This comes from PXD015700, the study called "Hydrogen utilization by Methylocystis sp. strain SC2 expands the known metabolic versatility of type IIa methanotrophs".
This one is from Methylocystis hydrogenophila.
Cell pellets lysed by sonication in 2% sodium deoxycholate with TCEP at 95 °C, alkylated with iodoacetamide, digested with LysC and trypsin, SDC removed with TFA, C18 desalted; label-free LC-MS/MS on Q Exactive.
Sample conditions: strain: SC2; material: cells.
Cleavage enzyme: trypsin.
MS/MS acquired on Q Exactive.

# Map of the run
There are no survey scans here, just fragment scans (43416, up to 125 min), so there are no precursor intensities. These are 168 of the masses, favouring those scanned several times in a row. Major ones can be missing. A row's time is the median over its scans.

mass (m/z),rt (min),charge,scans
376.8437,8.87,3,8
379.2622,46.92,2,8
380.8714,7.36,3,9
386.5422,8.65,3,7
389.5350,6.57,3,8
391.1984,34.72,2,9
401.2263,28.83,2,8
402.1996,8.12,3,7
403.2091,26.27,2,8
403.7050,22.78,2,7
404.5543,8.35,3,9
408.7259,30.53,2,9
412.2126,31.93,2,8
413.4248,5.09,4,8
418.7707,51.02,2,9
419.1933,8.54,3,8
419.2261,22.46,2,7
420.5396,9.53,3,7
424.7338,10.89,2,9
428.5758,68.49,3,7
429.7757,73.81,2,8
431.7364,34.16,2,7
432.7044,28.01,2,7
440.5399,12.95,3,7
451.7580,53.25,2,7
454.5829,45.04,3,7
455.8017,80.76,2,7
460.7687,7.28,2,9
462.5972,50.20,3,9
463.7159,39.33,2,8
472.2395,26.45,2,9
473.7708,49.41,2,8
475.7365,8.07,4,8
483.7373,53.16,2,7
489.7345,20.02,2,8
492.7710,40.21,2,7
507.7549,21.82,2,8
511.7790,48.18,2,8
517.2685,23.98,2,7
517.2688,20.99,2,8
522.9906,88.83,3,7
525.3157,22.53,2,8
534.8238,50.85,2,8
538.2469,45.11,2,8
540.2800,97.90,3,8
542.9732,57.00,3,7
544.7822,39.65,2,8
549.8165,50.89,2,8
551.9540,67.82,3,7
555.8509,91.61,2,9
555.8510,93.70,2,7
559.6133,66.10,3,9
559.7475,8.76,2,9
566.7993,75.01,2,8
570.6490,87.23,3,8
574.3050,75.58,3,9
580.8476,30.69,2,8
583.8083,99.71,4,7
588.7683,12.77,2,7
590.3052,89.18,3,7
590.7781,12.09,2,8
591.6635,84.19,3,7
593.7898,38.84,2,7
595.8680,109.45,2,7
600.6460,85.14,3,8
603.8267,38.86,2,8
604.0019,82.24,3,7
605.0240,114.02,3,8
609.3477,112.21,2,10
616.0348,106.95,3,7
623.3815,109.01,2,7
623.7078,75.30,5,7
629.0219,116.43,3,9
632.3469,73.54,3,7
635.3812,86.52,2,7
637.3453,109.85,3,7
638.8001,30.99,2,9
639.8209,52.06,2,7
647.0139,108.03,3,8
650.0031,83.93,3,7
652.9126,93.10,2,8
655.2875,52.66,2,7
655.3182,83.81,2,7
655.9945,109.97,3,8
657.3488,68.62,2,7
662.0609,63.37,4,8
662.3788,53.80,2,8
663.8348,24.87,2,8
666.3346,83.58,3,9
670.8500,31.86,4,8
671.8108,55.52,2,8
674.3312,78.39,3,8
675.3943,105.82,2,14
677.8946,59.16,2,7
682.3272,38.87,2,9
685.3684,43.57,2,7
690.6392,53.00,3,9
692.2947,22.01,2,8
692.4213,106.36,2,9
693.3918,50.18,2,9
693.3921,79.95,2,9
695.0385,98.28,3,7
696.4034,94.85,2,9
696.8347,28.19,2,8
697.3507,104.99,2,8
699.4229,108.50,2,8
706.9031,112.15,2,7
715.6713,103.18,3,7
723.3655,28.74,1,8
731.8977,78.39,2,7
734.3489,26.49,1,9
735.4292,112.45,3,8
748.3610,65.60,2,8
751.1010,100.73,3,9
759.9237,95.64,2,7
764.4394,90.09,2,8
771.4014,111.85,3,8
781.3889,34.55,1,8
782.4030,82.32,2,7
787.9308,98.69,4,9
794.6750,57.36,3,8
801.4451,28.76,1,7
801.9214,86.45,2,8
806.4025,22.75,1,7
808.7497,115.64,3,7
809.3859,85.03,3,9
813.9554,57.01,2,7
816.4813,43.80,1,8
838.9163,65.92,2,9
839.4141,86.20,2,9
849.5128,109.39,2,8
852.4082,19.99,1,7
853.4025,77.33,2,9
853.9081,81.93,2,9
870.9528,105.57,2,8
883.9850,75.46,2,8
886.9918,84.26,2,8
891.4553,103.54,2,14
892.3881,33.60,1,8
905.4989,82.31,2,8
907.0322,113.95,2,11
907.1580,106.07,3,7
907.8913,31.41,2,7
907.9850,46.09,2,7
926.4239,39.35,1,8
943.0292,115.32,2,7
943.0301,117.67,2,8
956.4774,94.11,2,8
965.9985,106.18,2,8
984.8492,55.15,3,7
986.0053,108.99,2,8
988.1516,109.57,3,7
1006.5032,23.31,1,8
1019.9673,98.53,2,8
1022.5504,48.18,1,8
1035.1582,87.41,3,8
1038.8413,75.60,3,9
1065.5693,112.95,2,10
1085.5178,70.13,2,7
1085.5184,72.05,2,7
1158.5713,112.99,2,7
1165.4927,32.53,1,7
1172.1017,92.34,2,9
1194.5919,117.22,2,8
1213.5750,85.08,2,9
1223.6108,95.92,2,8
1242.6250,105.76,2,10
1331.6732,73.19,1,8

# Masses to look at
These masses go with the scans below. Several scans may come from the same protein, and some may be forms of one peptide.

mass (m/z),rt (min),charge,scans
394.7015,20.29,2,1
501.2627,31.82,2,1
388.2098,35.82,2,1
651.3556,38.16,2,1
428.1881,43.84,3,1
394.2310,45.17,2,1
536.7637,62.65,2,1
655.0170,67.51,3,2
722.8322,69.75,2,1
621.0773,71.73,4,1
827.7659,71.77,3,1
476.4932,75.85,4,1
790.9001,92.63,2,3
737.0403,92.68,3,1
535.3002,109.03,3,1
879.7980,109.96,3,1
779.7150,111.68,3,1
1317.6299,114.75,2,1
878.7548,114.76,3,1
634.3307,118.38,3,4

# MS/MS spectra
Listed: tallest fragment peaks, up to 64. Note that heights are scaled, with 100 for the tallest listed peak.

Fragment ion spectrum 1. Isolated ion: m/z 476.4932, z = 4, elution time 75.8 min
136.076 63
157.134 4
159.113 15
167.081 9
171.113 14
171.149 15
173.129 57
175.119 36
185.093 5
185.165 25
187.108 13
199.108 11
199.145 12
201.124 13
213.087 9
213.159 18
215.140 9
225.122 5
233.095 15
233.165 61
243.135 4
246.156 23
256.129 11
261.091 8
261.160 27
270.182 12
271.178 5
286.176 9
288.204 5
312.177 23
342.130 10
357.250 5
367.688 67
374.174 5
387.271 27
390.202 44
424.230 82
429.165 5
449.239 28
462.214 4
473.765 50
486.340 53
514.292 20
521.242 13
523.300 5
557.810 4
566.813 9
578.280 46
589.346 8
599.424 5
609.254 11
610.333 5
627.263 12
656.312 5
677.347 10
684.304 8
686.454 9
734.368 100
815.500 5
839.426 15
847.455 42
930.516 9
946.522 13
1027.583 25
Putative peptide: FIEMYSSVVLGVEHHR, probability 0.99
Protein: Pyruvate, phosphate dikinase (EHO51_12050, A0A3G8M9L3, Methylocystis rosea)
Peak assignments: 734.368 is y6, 424.230 is y7^2+, 367.688 is y6^2+, 136.076 is imm Y, 233.165 is a2, 473.765 is y8^2+, 578.280 is y4, 390.202 is b3, 847.455 is y7, 175.119 is y1, 449.239 is y3, 261.160 is b2, 185.165 is VL-CO internal, 1027.583 is y9-H2O, 312.177 is y2, 514.292 is y9-H2O^2+, 213.159 is VL internal, 233.095 is EM-CO internal, 171.149 is VV-CO internal, 159.113 is SV-CO internal, 171.113 is LG internal, 521.242 is b4, 187.108 is SV internal, 946.522 is y8, 199.145 is VV internal, 270.182 is VLG internal, 677.347 is y5, 286.176 is SVV internal, 215.140 is IE-CO internal, 566.813 is y10^2+, 261.091 is EM internal, 684.304 is b5, 610.333 is y11^2+, 523.300 is y9^2+, 374.174 is IEM internal, 225.122 is y3^2+, 656.312 is a5, 557.810 is y10-H2O^2+, 243.135 is IE internal

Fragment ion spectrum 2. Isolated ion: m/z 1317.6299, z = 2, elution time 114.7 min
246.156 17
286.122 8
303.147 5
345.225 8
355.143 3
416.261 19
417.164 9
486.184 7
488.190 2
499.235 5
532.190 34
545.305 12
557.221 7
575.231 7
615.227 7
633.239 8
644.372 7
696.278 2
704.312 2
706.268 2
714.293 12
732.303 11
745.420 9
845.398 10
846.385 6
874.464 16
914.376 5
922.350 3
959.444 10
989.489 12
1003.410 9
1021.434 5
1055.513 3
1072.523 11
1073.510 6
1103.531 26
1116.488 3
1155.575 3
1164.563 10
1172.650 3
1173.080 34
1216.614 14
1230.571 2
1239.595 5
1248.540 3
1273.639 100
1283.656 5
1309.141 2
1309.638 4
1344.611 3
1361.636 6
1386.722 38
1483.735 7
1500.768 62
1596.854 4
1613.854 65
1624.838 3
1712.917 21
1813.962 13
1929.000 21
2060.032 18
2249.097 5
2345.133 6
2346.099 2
Putative peptide: ASMPGMMDTVLNLGLNDETVEAVAR, probability 0.99
Protein: a variant or close relative of Pyruvate, phosphate dikinase (EHO51_12050, A0A3G8M9L3, Methylocystis rosea)
Peak assignments: 1273.639 is y12, 1613.854 is y15, 1500.768 is y14, 1386.722 is y13, 532.190 is PGMMD internal, 1173.080 is y22^2+, 1103.531 is y10, 1712.917 is y16, 1929.000 is y18, 416.261 is y4, 2060.032 is y19, 246.156 is y2, 874.464 is y8, 1216.614 is y11, 1813.962 is y17, 989.489 is y9, 545.305 is y5, 1164.563 is y22-NH3^2+, 1003.410 is b10-H2O, 745.420 is y7, 417.164 is MPGM internal, 286.122 is MPG internal, 345.225 is y3, 633.239 is PGMMDT internal, 557.221 is b6-H2O, 1483.735 is y14-NH3, 644.372 is y6, 575.231 is b6, 1361.636 is b13, 2345.133 is y22, 922.350 is b9, 1344.611 is b13-NH3, 1248.540 is b12, 1116.488 is b11-H2O, 706.268 is b7

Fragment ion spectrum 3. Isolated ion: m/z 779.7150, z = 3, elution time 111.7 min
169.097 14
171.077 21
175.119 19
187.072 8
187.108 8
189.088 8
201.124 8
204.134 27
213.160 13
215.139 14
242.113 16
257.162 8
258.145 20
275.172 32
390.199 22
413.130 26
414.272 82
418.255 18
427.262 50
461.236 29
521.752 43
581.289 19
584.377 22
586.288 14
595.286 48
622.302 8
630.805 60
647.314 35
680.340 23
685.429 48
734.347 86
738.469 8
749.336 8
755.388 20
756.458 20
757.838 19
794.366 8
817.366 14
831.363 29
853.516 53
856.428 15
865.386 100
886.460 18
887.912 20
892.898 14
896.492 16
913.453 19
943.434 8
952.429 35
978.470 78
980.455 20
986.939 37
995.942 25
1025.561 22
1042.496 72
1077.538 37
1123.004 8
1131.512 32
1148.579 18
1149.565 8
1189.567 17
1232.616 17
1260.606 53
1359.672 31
Putative peptide: MQRPELTGEFAVLMSWADQK, probability 0.99
Protein: Pyruvate, phosphate dikinase (EHO51_12050, A0A3G8M9L3, Methylocystis rosea)
Peak assignments: 865.386 is y7, 734.347 is y6, 978.470 is y8, 1042.496 is b9, 630.805 is b11^2+, 1260.606 is b11, 595.286 is b10^2+, 521.752 is b9^2+, 1077.538 is y9, 647.314 is y5, 275.172 is y2, 1359.672 is b12, 461.236 is y4, 680.340 is b12^2+, 390.199 is y3, 258.145 is y2-NH3, 755.388 is b6, 913.453 is b8, 1148.579 is y10, 1232.616 is a11, 1189.567 is b10, 856.428 is b7, 215.139 is LT internal, 213.160 is VL internal, 257.162 is y2-H2O, 187.072 is GE internal

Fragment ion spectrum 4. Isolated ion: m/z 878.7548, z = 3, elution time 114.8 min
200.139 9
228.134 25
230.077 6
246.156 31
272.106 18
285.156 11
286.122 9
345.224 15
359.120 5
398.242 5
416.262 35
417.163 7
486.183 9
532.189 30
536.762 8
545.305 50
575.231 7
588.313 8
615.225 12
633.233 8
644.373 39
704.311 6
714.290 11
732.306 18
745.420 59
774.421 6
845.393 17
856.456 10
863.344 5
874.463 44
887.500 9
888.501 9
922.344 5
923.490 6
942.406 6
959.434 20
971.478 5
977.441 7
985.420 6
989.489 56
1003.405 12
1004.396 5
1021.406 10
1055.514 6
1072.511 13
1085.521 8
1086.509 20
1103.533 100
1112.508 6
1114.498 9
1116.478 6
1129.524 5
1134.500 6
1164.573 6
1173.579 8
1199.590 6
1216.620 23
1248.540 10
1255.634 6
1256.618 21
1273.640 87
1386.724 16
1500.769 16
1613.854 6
Same neutral mass as scan 2, in a different charge state and at about the same time. Recurring here: scan 2's y8, y9, y10, y11, y12, y13, y14 and y15.
Putative peptide: ASMPGMMDTVLNLGLNDETVEAVAR, probability 0.99
Protein: a variant or close relative of Pyruvate, phosphate dikinase (EHO51_12050, A0A3G8M9L3, Methylocystis rosea)
Peak assignments: 1103.533 is y10, 1273.640 is y12, 745.420 is y7, 989.489 is y9, 545.305 is y5, 874.463 is y8, 644.373 is y6, 416.262 is y4, 246.156 is y2, 532.189 is PGMMD internal, 228.134 is LN internal, 1216.620 is y11, 1256.618 is y12-NH3, 1086.509 is y10-NH3, 272.106 is b3-H2O, 1386.724 is y13, 1500.769 is y14, 345.224 is y3, 1003.405 is b10-H2O, 285.156 is NLG internal, 1021.406 is b10, 856.456 is y8-H2O, 1248.540 is b12, 286.122 is MPG internal, 200.139 is LN-CO internal, 633.233 is PGMMDT internal, 1085.521 is y10-H2O, 417.163 is MPGM internal, 575.231 is b6, 230.077 is ND internal, 1164.573 is y22-NH3^2+, 1613.854 is y15, 1199.590 is y11-NH3, 1134.500 is b11, 1255.634 is y12-H2O, 398.242 is LNLG internal, 922.344 is b9, 359.120 is NDE internal, 971.478 is y9-H2O

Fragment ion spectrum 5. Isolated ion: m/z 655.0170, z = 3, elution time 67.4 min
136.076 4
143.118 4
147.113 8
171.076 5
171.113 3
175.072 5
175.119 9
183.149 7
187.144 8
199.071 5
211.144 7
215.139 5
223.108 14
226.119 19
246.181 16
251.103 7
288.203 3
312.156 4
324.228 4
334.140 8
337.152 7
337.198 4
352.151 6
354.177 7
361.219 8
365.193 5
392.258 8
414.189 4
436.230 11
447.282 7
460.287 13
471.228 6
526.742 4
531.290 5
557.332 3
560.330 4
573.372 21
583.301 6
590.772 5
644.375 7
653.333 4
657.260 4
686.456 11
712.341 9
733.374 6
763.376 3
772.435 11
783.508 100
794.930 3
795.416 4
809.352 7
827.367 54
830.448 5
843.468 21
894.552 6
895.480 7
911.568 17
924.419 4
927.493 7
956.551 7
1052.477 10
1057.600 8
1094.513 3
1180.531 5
Putative peptide: VAGHAFEDPQQPLLVSVR, probability 0.99
Protein: Pyruvate, phosphate dikinase (EHO51_12050, A0A3G8M9L3, Methylocystis rosea)
Peak assignments: 783.508 is y7, 827.367 is b8, 573.372 is y5, 226.119 is PQ internal, 911.568 is y8, 460.287 is y4, 436.230 is b5, 686.456 is y6, 1052.477 is b10, 175.119 is y1, 712.341 is b7, 392.258 is y7^2+, 361.219 is y3, 183.149 is PL-CO internal, 354.177 is PQQ internal, 211.144 is PL internal, 447.282 is y8-H2O^2+, 809.352 is b8-H2O, 583.301 is b6, 1180.531 is b11, 590.772 is b11^2+, 365.193 is b4, 526.742 is b10^2+, 560.330 is y10-NH3^2+, 924.419 is b9, 143.118 is a2, 337.198 is a4, 324.228 is PLL internal, 414.189 is b8^2+, 171.113 is b2

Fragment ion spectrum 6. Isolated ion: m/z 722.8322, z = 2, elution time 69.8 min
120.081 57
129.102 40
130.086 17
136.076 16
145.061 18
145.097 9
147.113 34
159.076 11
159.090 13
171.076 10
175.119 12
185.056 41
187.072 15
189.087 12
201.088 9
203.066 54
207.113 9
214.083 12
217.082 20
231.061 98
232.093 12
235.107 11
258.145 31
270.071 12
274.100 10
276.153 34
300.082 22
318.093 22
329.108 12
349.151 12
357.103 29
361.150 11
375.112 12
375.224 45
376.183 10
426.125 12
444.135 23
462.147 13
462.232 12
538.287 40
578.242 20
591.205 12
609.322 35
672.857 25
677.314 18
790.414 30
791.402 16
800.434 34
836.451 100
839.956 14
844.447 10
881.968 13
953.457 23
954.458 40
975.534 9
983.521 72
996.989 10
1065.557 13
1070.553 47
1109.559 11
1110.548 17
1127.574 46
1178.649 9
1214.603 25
Putative peptide: DDSGSFLNAYVEK, probability 0.99
Protein: Pyruvate, phosphate dikinase (EHO51_12050, A0A3G8M9L3, Methylocystis rosea)
Peak assignments: 836.451 is y7, 231.061 is b2, 983.521 is y8, 120.081 is imm F, 203.066 is a2, 1070.553 is y9, 1127.574 is y10, 375.224 is y3, 538.287 is y4, 129.102 is y1-H2O, 609.322 is y5, 147.113 is y1, 276.153 is y2, 258.145 is y2-H2O, 357.103 is b4-H2O, 1214.603 is y11, 444.135 is b5-H2O, 300.082 is b3-H2O, 318.093 is b3, 145.061 is SG internal, 130.086 is y1-NH3, 1110.548 is y10-NH3, 136.076 is imm Y, 462.147 is b5, 232.093 is SGS internal, 349.151 is NAY internal, 214.083 is SGS-H2O internal, 462.232 is SFLN internal, 591.205 is b6-H2O, 375.112 is b4, 235.107 is SF internal, 1109.559 is y10-H2O, 207.113 is SF-CO internal

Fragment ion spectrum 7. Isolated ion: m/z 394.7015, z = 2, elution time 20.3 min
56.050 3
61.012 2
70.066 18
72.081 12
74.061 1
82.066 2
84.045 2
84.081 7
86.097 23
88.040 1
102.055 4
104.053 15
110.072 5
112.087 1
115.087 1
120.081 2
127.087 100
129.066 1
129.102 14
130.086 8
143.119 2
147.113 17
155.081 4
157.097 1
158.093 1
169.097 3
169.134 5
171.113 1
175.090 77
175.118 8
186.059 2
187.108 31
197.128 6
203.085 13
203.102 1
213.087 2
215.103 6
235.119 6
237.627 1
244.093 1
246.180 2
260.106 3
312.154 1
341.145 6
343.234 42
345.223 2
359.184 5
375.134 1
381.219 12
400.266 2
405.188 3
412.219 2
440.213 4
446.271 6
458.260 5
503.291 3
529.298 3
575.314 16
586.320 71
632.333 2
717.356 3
Putative peptide: AMGADPVK, probability 0.99
Protein: Pyruvate, phosphate dikinase (EHO51_12050, A0A3G8M9L3, Methylocystis rosea)
Peak assignments: 175.090 is a2, 586.320 is y6, 343.234 is y3, 70.066 is imm P, 147.113 is y1, 104.053 is imm M, 129.102 is y1-H2O, 203.085 is b2, 72.081 is imm V, 130.086 is y1-NH3, 84.081 is imm K-NH3, 341.145 is GADP internal, 197.128 is PV internal, 169.134 is PV-CO internal, 359.184 is y7^2+, 458.260 is y4, 717.356 is y7, 260.106 is b3, 529.298 is y5, 213.087 is DP internal, 246.180 is y2, 244.093 is GAD internal, 312.154 is DPV internal, 88.040 is imm D, 129.066 is GA internal, 375.134 is MGAD internal

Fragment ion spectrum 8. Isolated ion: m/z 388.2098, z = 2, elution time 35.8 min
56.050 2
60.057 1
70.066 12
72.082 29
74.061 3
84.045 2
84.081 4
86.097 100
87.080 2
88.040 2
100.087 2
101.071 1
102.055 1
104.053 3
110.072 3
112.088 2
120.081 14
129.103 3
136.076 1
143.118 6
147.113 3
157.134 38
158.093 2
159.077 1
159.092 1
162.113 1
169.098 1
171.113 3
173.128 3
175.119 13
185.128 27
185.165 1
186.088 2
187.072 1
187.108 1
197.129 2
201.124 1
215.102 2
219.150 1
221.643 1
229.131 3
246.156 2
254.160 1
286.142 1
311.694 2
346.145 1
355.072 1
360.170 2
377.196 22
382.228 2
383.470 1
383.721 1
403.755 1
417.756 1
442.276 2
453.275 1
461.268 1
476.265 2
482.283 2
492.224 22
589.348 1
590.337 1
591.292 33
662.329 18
Putative peptide: LAVDMAR, probability 0.99
Protein: Pyruvate, phosphate dikinase (EHO51_12050, A0A3G8M9L3, Methylocystis rosea)
Peak assignments: 86.097 is imm L/I, 157.134 is a2, 591.292 is y5, 72.082 is imm V, 185.128 is b2, 377.196 is y3, 492.224 is y4, 662.329 is y6, 175.119 is y1, 143.118 is AV-CO internal, 104.053 is imm M, 229.131 is y2-NH3, 171.113 is AV internal, 112.088 is imm R-NH3, 158.093 is y1-NH3, 215.102 is VD internal, 246.156 is y2, 88.040 is imm D, 360.170 is y3-NH3, 187.108 is VD-CO internal, 286.142 is AVD internal, 346.145 is VDM internal

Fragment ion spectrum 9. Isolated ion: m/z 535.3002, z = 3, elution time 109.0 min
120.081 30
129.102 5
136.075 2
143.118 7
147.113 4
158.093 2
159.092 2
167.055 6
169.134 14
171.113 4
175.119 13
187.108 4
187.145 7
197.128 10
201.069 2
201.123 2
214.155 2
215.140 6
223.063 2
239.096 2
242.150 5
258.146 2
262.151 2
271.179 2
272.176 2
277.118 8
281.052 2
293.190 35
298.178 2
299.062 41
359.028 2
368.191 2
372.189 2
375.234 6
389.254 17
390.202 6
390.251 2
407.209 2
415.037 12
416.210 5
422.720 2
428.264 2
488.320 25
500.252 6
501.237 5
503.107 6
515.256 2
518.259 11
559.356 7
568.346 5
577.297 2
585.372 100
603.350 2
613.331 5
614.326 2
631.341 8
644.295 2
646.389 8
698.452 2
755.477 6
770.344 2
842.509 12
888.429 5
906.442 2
Putative peptide: QLFEIMSGLPVTIR, probability 0.99
Protein: Pyruvate, phosphate dikinase (EHO51_12050, A0A3G8M9L3, Methylocystis rosea)
Peak assignments: 585.372 is y5, 293.190 is y5^2+, 120.081 is imm F, 488.320 is y4, 389.254 is y3, 169.134 is PV-CO internal, 175.119 is y1, 842.509 is y8, 518.259 is b4, 197.128 is PV internal, 277.118 is FE internal, 631.341 is b5, 187.145 is TI-CO internal, 143.118 is GL-CO internal, 215.140 is TI internal, 755.477 is y7, 500.252 is b4-H2O, 390.202 is LFE internal, 613.331 is b5-H2O, 568.346 is y5-NH3, 501.237 is b4-NH3, 242.150 is b2, 888.429 is b8-H2O, 171.113 is GL internal, 906.442 is b8, 258.146 is SGL internal, 372.189 is b3-NH3, 214.155 is a2, 298.178 is PVT internal, 698.452 is y6, 271.179 is y2-NH3, 603.350 is a5, 158.093 is y1-NH3, 201.123 is VT internal

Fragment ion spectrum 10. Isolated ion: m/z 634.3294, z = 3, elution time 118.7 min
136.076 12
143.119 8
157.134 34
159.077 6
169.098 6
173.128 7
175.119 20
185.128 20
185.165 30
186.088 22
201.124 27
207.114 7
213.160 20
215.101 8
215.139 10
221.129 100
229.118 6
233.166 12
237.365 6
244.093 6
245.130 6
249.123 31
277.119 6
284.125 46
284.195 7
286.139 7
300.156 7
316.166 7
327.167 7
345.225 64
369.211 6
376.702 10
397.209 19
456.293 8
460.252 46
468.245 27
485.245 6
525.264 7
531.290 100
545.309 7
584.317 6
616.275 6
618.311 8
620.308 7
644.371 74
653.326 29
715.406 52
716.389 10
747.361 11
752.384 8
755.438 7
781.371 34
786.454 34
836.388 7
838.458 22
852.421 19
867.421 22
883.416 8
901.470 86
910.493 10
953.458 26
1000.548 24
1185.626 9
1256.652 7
Putative peptide: TFPADLAGQVDAALADIGR, probability 0.99
Protein: Pyruvate, phosphate dikinase (EHO51_12050, A0A3G8M9L3, Methylocystis rosea)
Peak assignments: 221.129 is a2, 531.290 is y5, 901.470 is y9, 644.371 is y6, 345.225 is y3, 715.406 is y7, 284.125 is PAD internal, 460.252 is y4, 157.134 is LA-CO internal, 786.454 is y8, 249.123 is b2, 201.124 is DL-CO internal, 468.245 is PADLA internal, 1000.548 is y10, 186.088 is GQ internal, 185.128 is LA internal, 175.119 is y1, 397.209 is PADL internal, 1185.626 is y12, 215.101 is VD internal, 1256.652 is y13, 316.166 is FPA internal, 525.264 is PADLAG internal, 286.139 is VDA internal, 300.156 is ADL internal, 584.317 is y12-H2O^2+, 245.130 is FP internal, 229.118 is DL internal, 169.098 is PA internal

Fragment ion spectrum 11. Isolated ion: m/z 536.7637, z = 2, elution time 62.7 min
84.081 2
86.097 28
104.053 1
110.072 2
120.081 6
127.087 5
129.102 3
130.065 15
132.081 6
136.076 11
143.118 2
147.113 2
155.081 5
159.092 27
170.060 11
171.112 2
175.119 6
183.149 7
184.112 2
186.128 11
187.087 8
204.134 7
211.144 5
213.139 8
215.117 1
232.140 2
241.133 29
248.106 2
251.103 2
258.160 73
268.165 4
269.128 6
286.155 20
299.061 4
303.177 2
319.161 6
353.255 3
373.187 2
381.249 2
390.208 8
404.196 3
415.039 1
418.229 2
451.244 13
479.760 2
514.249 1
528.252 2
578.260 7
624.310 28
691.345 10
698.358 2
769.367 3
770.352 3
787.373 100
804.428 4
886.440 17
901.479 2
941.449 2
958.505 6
Putative peptide: WVYSFSAGR, probability 0.99
Protein: Pyruvate, phosphate dikinase (EHO51_12050, A0A3G8M9L3, Methylocystis rosea)
Peak assignments: 787.373 is y7, 258.160 is a2, 624.310 is y6, 159.092 is imm W, 286.155 is b2, 886.440 is y8, 136.076 is imm Y, 390.208 is y4, 120.081 is imm F, 175.119 is y1, 769.367 is y7-H2O, 770.352 is b6, 303.177 is y3, 232.140 is y2, 251.103 is YS internal, 373.187 is y4-NH3, 528.252 is parent-NH3^2+, 215.117 is y2-NH3

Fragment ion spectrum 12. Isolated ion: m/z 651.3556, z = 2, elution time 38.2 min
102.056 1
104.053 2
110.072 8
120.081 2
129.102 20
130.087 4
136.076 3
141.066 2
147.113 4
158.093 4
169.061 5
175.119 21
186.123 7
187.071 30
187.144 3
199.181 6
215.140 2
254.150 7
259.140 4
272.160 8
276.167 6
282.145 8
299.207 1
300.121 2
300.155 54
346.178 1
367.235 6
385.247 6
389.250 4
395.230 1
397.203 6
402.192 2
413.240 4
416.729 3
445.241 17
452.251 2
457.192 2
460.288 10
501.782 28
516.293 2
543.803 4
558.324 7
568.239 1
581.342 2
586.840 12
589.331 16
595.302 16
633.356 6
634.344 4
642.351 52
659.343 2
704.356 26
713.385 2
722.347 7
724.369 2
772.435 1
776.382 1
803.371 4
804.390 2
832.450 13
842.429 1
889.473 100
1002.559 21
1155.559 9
Putative peptide: EGLIGKDEAITR, probability 0.99
Protein: Pyruvate, phosphate dikinase (EHO51_12050, A0A3G8M9L3, Methylocystis rosea)
Peak assignments: 889.473 is y8, 300.155 is b3, 642.351 is parent-H2O^2+, 187.071 is b2, 501.782 is y9^2+, 704.356 is y6, 1002.559 is y9, 175.119 is y1, 445.241 is y8^2+, 589.331 is y5, 832.450 is y7, 586.840 is y11^2+, 460.288 is y4, 282.145 is b3-H2O, 272.160 is a3, 186.123 is GK internal, 558.324 is y10^2+, 385.247 is a4, 276.167 is y2, 169.061 is b2-H2O, 413.240 is b4, 259.140 is y2-NH3, 389.250 is y3, 158.093 is y1-NH3, 187.144 is IT-CO internal, 416.729 is y7^2+, 713.385 is b7, 452.251 is b5-H2O, 215.140 is IT internal, 299.207 is IGK internal, 395.230 is b4-H2O, 102.056 is a1, 842.429 is b8

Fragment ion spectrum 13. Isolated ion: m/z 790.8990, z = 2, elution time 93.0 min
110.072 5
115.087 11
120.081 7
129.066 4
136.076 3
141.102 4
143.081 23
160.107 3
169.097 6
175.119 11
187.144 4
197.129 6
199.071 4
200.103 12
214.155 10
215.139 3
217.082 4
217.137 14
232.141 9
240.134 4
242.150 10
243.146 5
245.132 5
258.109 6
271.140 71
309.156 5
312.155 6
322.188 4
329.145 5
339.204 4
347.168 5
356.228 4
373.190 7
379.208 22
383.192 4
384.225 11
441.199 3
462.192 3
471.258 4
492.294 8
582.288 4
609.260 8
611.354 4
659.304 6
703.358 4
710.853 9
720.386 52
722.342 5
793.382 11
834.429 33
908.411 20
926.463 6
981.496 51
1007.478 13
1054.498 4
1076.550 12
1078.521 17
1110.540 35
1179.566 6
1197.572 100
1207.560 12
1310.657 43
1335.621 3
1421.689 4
Putative peptide: AAQLSEFNPMLGFR, probability 0.99
Protein: Pyruvate, phosphate dikinase (EHO51_12050, A0A3G8M9L3, Methylocystis rosea)
Peak assignments: 1197.572 is y10, 271.140 is b3, 720.386 is y6, 981.496 is y8, 1310.657 is y11, 1110.540 is y9, 834.429 is y7, 143.081 is b2, 379.208 is y3, 217.137 is ML-CO internal, 200.103 is AQ internal, 115.087 is a2, 175.119 is y1, 384.225 is b4, 214.155 is QL-CO internal, 242.150 is QL internal, 710.853 is y12-H2O^2+, 492.294 is y4, 120.081 is imm F, 1179.566 is y10-H2O, 245.132 is ML internal, 243.146 is a3, 471.258 is b5, 582.288 is b6-H2O, 356.228 is a4, 322.188 is y2, 199.071 is SE-H2O internal, 217.082 is SE internal, 703.358 is y6-NH3, 1421.689 is y12-NH3

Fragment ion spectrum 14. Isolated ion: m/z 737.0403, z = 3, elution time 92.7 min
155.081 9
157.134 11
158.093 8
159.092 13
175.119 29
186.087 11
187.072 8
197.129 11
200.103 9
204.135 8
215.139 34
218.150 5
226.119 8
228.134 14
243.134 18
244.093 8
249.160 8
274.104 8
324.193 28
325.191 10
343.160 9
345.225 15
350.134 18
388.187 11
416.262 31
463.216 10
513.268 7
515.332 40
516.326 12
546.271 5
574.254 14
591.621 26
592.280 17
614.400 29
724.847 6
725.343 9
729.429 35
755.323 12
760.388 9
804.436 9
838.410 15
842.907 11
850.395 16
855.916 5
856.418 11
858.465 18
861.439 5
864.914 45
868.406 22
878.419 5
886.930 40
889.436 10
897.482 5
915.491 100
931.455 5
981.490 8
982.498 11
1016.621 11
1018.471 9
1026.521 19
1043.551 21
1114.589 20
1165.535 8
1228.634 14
Putative peptide: ELYGEYLINAQGEDVVAGIR, probability 0.99
Protein: Pyruvate, phosphate dikinase (EHO51_12050, A0A3G8M9L3, Methylocystis rosea)
Peak assignments: 915.491 is y9, 515.332 is y5, 729.429 is y7, 215.139 is a2, 416.262 is y4, 175.119 is y1, 614.400 is y6, 868.406 is b7, 1043.551 is y10, 1114.589 is y11, 1026.521 is y10-NH3, 243.134 is b2, 858.465 is y8, 350.134 is YGE internal, 850.395 is b7-H2O, 345.225 is y3, 1228.634 is y12, 228.134 is IN internal, 574.254 is b5-H2O, 755.323 is b6, 388.187 is b3-H2O, 186.087 is NA internal, 463.216 is b4, 200.103 is AQ internal, 187.072 is GE internal, 981.490 is b8, 158.093 is y1-NH3, 513.268 is y10-H2O^2+, 897.482 is y9-H2O

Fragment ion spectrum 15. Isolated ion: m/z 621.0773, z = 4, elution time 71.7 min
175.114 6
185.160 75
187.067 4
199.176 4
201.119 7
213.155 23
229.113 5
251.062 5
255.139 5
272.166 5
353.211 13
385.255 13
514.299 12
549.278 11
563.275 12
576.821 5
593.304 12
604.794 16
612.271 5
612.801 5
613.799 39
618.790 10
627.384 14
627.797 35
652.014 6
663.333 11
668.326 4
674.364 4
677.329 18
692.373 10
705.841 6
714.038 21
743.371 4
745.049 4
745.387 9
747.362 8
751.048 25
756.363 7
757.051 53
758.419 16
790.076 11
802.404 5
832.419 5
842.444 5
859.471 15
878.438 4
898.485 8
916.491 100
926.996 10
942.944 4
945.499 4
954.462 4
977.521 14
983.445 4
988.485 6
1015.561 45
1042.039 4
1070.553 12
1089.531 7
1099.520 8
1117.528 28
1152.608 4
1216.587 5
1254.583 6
Putative peptide: LVEGETGIRPNYHVGTMIELPR, probability 0.99
Protein: Pyruvate, phosphate dikinase (EHO51_12050, A0A3G8M9L3, Methylocystis rosea)
Peak assignments: 916.491 is y8, 757.051 is y20^3+, 1015.561 is y9, 714.038 is y19^3+, 758.419 is y6, 859.471 is y7, 627.384 is y5, 977.521 is y17^2+, 385.255 is y3, 1070.553 is y19^2+, 514.299 is y4, 790.076 is y21^3+, 926.996 is y16^2+, 898.485 is y15^2+, 652.014 is y17^3+, 842.444 is y7-NH3, 668.326 is b7-H2O, 1042.039 is y18^2+

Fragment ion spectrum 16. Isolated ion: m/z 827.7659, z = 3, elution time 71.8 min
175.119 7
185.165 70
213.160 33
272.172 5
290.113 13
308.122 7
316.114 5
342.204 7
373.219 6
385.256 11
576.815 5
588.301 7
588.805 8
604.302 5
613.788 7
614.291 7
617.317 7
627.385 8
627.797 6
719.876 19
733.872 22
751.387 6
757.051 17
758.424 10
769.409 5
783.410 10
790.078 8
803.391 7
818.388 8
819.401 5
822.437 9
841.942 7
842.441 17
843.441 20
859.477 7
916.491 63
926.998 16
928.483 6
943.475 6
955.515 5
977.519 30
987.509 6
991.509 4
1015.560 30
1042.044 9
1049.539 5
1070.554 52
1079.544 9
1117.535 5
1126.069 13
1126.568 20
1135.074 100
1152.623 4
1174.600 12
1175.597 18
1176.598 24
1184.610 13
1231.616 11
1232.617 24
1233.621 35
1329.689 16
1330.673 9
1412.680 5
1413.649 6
Same neutral mass as scan 15, in a different charge state and at about the same time. The peaks in common include that scan's y8, y9, y16^2+, y17^2+, y18^2+, y19^2+, y20^3+ and y21^3+.
Putative peptide: LVEGETGIRPNYHVGTMIELPR, probability 0.99
Protein: Pyruvate, phosphate dikinase (EHO51_12050, A0A3G8M9L3, Methylocystis rosea)
Peak assignments: 1135.074 is y20^2+, 185.165 is a2, 916.491 is y8, 1070.554 is y19^2+, 213.160 is b2, 1015.560 is y9, 977.519 is y17^2+, 733.872 is b13^2+, 1126.568 is y20-NH3^2+, 1175.597 is y21-H2O^2+, 757.051 is y20^3+, 842.441 is y7-NH3, 926.998 is y16^2+, 1329.689 is b12, 1184.610 is y21^2+, 1126.069 is y20-H2O^2+, 385.256 is y3, 758.424 is y6, 783.410 is b14^2+, 1042.044 is y18^2+, 790.078 is y21^3+, 627.385 is y5, 859.477 is y7, 175.119 is y1, 841.942 is y14^2+, 342.204 is b3, 272.172 is y2, 955.515 is b9, 316.114 is EGE internal, 576.815 is y10^2+, 1152.623 is y10

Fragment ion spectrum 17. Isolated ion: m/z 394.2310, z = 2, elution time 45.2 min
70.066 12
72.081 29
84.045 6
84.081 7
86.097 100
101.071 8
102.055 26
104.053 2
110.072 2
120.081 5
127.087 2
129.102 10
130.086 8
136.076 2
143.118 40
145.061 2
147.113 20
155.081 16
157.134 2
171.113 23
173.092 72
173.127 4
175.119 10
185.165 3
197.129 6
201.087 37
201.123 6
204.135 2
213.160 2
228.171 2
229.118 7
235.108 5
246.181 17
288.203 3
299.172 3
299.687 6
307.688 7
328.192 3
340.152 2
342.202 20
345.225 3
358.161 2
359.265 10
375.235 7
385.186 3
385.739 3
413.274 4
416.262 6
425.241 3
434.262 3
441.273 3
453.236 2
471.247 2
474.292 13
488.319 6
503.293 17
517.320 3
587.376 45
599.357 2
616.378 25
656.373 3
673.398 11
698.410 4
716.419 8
Putative peptide: AELDLVK, probability 0.99
Protein: Pyruvate, phosphate dikinase (EHO51_12050, A0A3G8M9L3, Methylocystis rosea)
Peak assignments: 86.097 is imm L/I, 173.092 is a2, 587.376 is y5, 201.087 is b2, 72.081 is imm V, 102.055 is imm E, 342.202 is LDL internal, 147.113 is y1, 246.181 is y2, 474.292 is y4, 359.265 is y3, 129.102 is y1-H2O, 716.419 is y6, 130.086 is y1-NH3, 84.081 is imm K-NH3, 229.118 is LD internal, 201.123 is LD-CO internal, 84.045 is imm E-H2O, 698.410 is y6-H2O, 185.165 is LV-CO internal, 441.273 is LDLV internal, 340.152 is ELD-H2O internal, 358.161 is ELD internal, 471.247 is ELDL internal, 213.160 is LV internal, 228.171 is y2-H2O

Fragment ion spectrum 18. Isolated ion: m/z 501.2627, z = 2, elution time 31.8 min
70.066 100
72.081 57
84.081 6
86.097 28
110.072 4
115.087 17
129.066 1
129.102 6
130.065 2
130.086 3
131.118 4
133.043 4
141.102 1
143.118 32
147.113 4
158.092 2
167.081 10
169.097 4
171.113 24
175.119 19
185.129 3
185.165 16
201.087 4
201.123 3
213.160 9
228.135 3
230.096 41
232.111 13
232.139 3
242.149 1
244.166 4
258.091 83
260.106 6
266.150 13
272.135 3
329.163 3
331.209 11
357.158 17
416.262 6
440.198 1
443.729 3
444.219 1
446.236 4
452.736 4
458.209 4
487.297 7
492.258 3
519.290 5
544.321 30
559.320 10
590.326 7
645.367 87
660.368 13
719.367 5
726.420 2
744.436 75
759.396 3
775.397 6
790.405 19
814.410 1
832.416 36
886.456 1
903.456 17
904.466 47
Putative peptide: PC[+57.0215]VTGAGALR, probability 0.99
Protein: Pyruvate, phosphate dikinase (EHO51_12050, A0A3G8M9L3, Methylocystis rosea)
Peak assignments: 70.066 is imm P, 645.367 is y7, 258.091 is b2, 744.436 is y8, 72.081 is imm V, 904.466 is y9, 230.096 is a2, 544.321 is y6, 86.097 is imm L/I, 175.119 is y1, 357.158 is b3, 232.111 is C[+57.0215]V-CO internal, 487.297 is y5, 416.262 is y4, 260.106 is C[+57.0215]V internal, 452.736 is y9^2+, 458.209 is b4, 133.043 is imm C(cam), 492.258 is parent-H2O^2+, 329.163 is a3, 443.729 is y9-H2O^2+, 185.129 is AL internal, 201.123 is VT internal, 158.092 is y1-NH3, 726.420 is y8-H2O, 440.198 is b4-H2O, 886.456 is y9-H2O, 242.149 is GAL internal, 444.219 is y9-NH3^2+, 129.066 is GA internal

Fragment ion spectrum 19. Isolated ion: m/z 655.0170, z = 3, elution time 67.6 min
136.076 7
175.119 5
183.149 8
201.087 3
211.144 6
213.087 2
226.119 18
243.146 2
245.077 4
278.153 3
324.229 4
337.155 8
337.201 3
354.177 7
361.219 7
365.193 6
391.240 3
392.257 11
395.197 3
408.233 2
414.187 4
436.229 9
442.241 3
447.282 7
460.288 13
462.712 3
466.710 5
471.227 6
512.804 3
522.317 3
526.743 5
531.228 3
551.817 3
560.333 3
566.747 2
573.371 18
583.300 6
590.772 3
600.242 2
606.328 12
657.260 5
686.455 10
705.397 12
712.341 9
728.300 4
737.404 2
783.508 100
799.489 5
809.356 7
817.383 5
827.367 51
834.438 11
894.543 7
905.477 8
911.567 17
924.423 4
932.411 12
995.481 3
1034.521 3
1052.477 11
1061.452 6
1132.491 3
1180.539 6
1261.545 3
Same precursor as scan 5 and at about the same time. Shared peaks include that scan's y1, y3, y4, y5, y6, y7, y7^2+ and y8.
Putative peptide: VAGHAFEDPQQPLLVSVR, probability 0.99
Protein: Pyruvate, phosphate dikinase (EHO51_12050, A0A3G8M9L3, Methylocystis rosea)
Peak assignments: 783.508 is y7, 827.367 is b8, 226.119 is PQ internal, 573.371 is y5, 911.567 is y8, 460.288 is y4, 1052.477 is b10, 392.257 is y7^2+, 686.455 is y6, 436.229 is b5, 712.341 is b7, 183.149 is PL-CO internal, 361.219 is y3, 354.177 is PQQ internal, 809.356 is b8-H2O, 894.543 is y8-NH3, 447.282 is y8-H2O^2+, 583.300 is b6, 211.144 is PL internal, 365.193 is b4, 1180.539 is b11, 175.119 is y1, 526.743 is b10^2+, 414.187 is b8^2+, 924.423 is b9, 324.229 is PLL internal, 245.077 is ED internal, 337.201 is a4, 462.712 is b9^2+, 590.772 is b11^2+, 560.333 is y10-NH3^2+, 408.233 is a5, 213.087 is DP internal
Another precursor seems to contribute: GLRDPDYDEAEVSQIMK [z=3] - 278.153 is y2, 391.240 is y3, 442.241 is b4, 606.328 is y5, 705.397 is y6, 817.383 is b7, 834.438 is y7, 905.477 is y8, 932.411 is b8, 1034.521 is y9, 1061.452 is b9, 1132.491 is b10

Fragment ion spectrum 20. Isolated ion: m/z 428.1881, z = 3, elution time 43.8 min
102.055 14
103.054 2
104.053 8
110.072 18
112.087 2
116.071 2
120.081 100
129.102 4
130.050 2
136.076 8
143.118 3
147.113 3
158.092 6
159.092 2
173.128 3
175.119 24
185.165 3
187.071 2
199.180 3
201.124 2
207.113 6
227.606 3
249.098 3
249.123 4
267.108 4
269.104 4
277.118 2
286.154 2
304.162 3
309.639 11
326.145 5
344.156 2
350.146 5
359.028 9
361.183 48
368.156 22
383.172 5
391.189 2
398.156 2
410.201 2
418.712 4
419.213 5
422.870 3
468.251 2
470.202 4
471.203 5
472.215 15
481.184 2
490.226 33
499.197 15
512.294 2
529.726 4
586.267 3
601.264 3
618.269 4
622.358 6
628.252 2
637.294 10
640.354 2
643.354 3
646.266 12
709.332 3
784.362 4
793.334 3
Putative peptide: TEHMFFEGER, probability 0.99
Protein: Pyruvate, phosphate dikinase (EHO51_12050, A0A3G8M9L3, Methylocystis rosea)
Peak assignments: 120.081 is imm F, 361.183 is y3, 490.226 is y4, 175.119 is y1, 368.156 is b3, 110.072 is imm H, 472.215 is y4-H2O, 499.197 is b4, 102.055 is imm E, 646.266 is b5, 637.294 is y5, 104.053 is imm M, 158.092 is y1-NH3, 471.203 is a4, 350.146 is b3-H2O, 618.269 is a5, 267.108 is EH internal, 249.123 is FE-CO internal, 784.362 is y6, 249.098 is EH-H2O internal, 304.162 is y2, 793.334 is b6, 187.071 is EG internal, 112.087 is imm R-NH3, 481.184 is b4-H2O, 286.154 is y2-H2O, 344.156 is y3-NH3, 628.252 is b5-H2O, 277.118 is FE internal

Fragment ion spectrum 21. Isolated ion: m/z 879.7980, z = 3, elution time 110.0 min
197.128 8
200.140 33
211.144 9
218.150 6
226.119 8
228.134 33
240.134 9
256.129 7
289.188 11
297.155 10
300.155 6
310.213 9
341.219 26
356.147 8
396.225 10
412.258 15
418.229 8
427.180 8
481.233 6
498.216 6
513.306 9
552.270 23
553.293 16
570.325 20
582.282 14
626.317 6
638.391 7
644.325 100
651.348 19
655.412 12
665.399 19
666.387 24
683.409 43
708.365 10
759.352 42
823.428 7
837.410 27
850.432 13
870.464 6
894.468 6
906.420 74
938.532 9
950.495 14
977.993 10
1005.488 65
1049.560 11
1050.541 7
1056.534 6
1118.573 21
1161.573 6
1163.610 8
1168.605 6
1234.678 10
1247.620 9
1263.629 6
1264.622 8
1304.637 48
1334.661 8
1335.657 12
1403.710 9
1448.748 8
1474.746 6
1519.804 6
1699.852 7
Putative peptide: NILATGLPASPGAAVGEIVFDPEEAAK, probability 0.99
Protein: Pyruvate, phosphate dikinase (EHO51_12050, A0A3G8M9L3, Methylocystis rosea)
Peak assignments: 644.325 is y6, 906.420 is y8, 1005.488 is y9, 1304.637 is y12, 683.409 is b7, 759.352 is y7, 228.134 is b2, 200.140 is a2, 341.219 is b3, 666.387 is b7-NH3, 1118.573 is y10, 570.325 is b6, 665.399 is b7-H2O, 553.293 is b6-NH3, 412.258 is b4, 850.432 is y17^2+, 655.412 is a7, 289.188 is y3, 977.993 is y20^2+, 396.225 is PGAAV internal, 1234.678 is b14, 297.155 is PGAA internal, 513.306 is b5, 1247.620 is y11, 938.532 is b10, 1403.710 is y13, 211.144 is LP internal, 427.180 is PEEA internal, 226.119 is PGA internal, 356.147 is PEE internal, 418.229 is y4, 1699.852 is y17, 256.129 is PAS internal, 1519.804 is b17, 300.155 is GEI internal, 498.216 is PEEAA internal, 218.150 is y2, 626.317 is y6-H2O, 1474.746 is y14

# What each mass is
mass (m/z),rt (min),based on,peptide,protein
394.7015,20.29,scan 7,AMGADPVK,"Pyruvate, phosphate dikinase (A0A3G8M9L3)"
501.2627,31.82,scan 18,PC[+57.0215]VTGAGALR,"Pyruvate, phosphate dikinase (A0A3G8M9L3)"
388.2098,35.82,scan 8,LAVDMAR,"Pyruvate, phosphate dikinase (A0A3G8M9L3)"
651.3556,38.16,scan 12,EGLIGKDEAITR,"Pyruvate, phosphate dikinase (A0A3G8M9L3)"
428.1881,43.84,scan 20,TEHMFFEGER,"Pyruvate, phosphate dikinase (A0A3G8M9L3)"
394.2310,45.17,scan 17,AELDLVK,"Pyruvate, phosphate dikinase (A0A3G8M9L3)"
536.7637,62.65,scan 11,WVYSFSAGR,"Pyruvate, phosphate dikinase (A0A3G8M9L3)"
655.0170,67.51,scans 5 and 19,VAGHAFEDPQQPLLVSVR,"Pyruvate, phosphate dikinase (A0A3G8M9L3)"
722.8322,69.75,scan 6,DDSGSFLNAYVEK,"Pyruvate, phosphate dikinase (A0A3G8M9L3)"
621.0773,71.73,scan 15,LVEGETGIRPNYHVGTMIELPR,"Pyruvate, phosphate dikinase (A0A3G8M9L3)"
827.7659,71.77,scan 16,LVEGETGIRPNYHVGTMIELPR,"Pyruvate, phosphate dikinase (A0A3G8M9L3)"
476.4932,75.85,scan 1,FIEMYSSVVLGVEHHR,"Pyruvate, phosphate dikinase (A0A3G8M9L3)"
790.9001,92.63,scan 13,AAQLSEFNPMLGFR,"Pyruvate, phosphate dikinase (A0A3G8M9L3)"
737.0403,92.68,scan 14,ELYGEYLINAQGEDVVAGIR,"Pyruvate, phosphate dikinase (A0A3G8M9L3)"
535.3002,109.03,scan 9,QLFEIMSGLPVTIR,"Pyruvate, phosphate dikinase (A0A3G8M9L3)"
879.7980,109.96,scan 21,NILATGLPASPGAAVGEIVFDPEEAAK,"Pyruvate, phosphate dikinase (A0A3G8M9L3)"
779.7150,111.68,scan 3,MQRPELTGEFAVLMSWADQK,"Pyruvate, phosphate dikinase (A0A3G8M9L3)"
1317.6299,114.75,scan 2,ASMPGMMDTVLNLGLNDETVEAVAR,"a variant or close relative of Pyruvate, phosphate dikinase (A0A3G8M9L3)"
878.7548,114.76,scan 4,ASMPGMMDTVLNLGLNDETVEAVAR,"a variant or close relative of Pyruvate, phosphate dikinase (A0A3G8M9L3)"
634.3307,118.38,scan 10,TFPADLAGQVDAALADIGR,"Pyruvate, phosphate dikinase (A0A3G8M9L3)"

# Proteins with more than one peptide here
- Scans 1, 2, 3, 4, 5, 6, 7, 8, 9, 10, 11, 12, 13, 14, 15, 16, 17, 18, 19, 20 and 21: 18 peptides of Pyruvate, phosphate dikinase (EHO51_12050, A0A3G8M9L3, Methylocystis rosea) or of its close relatives.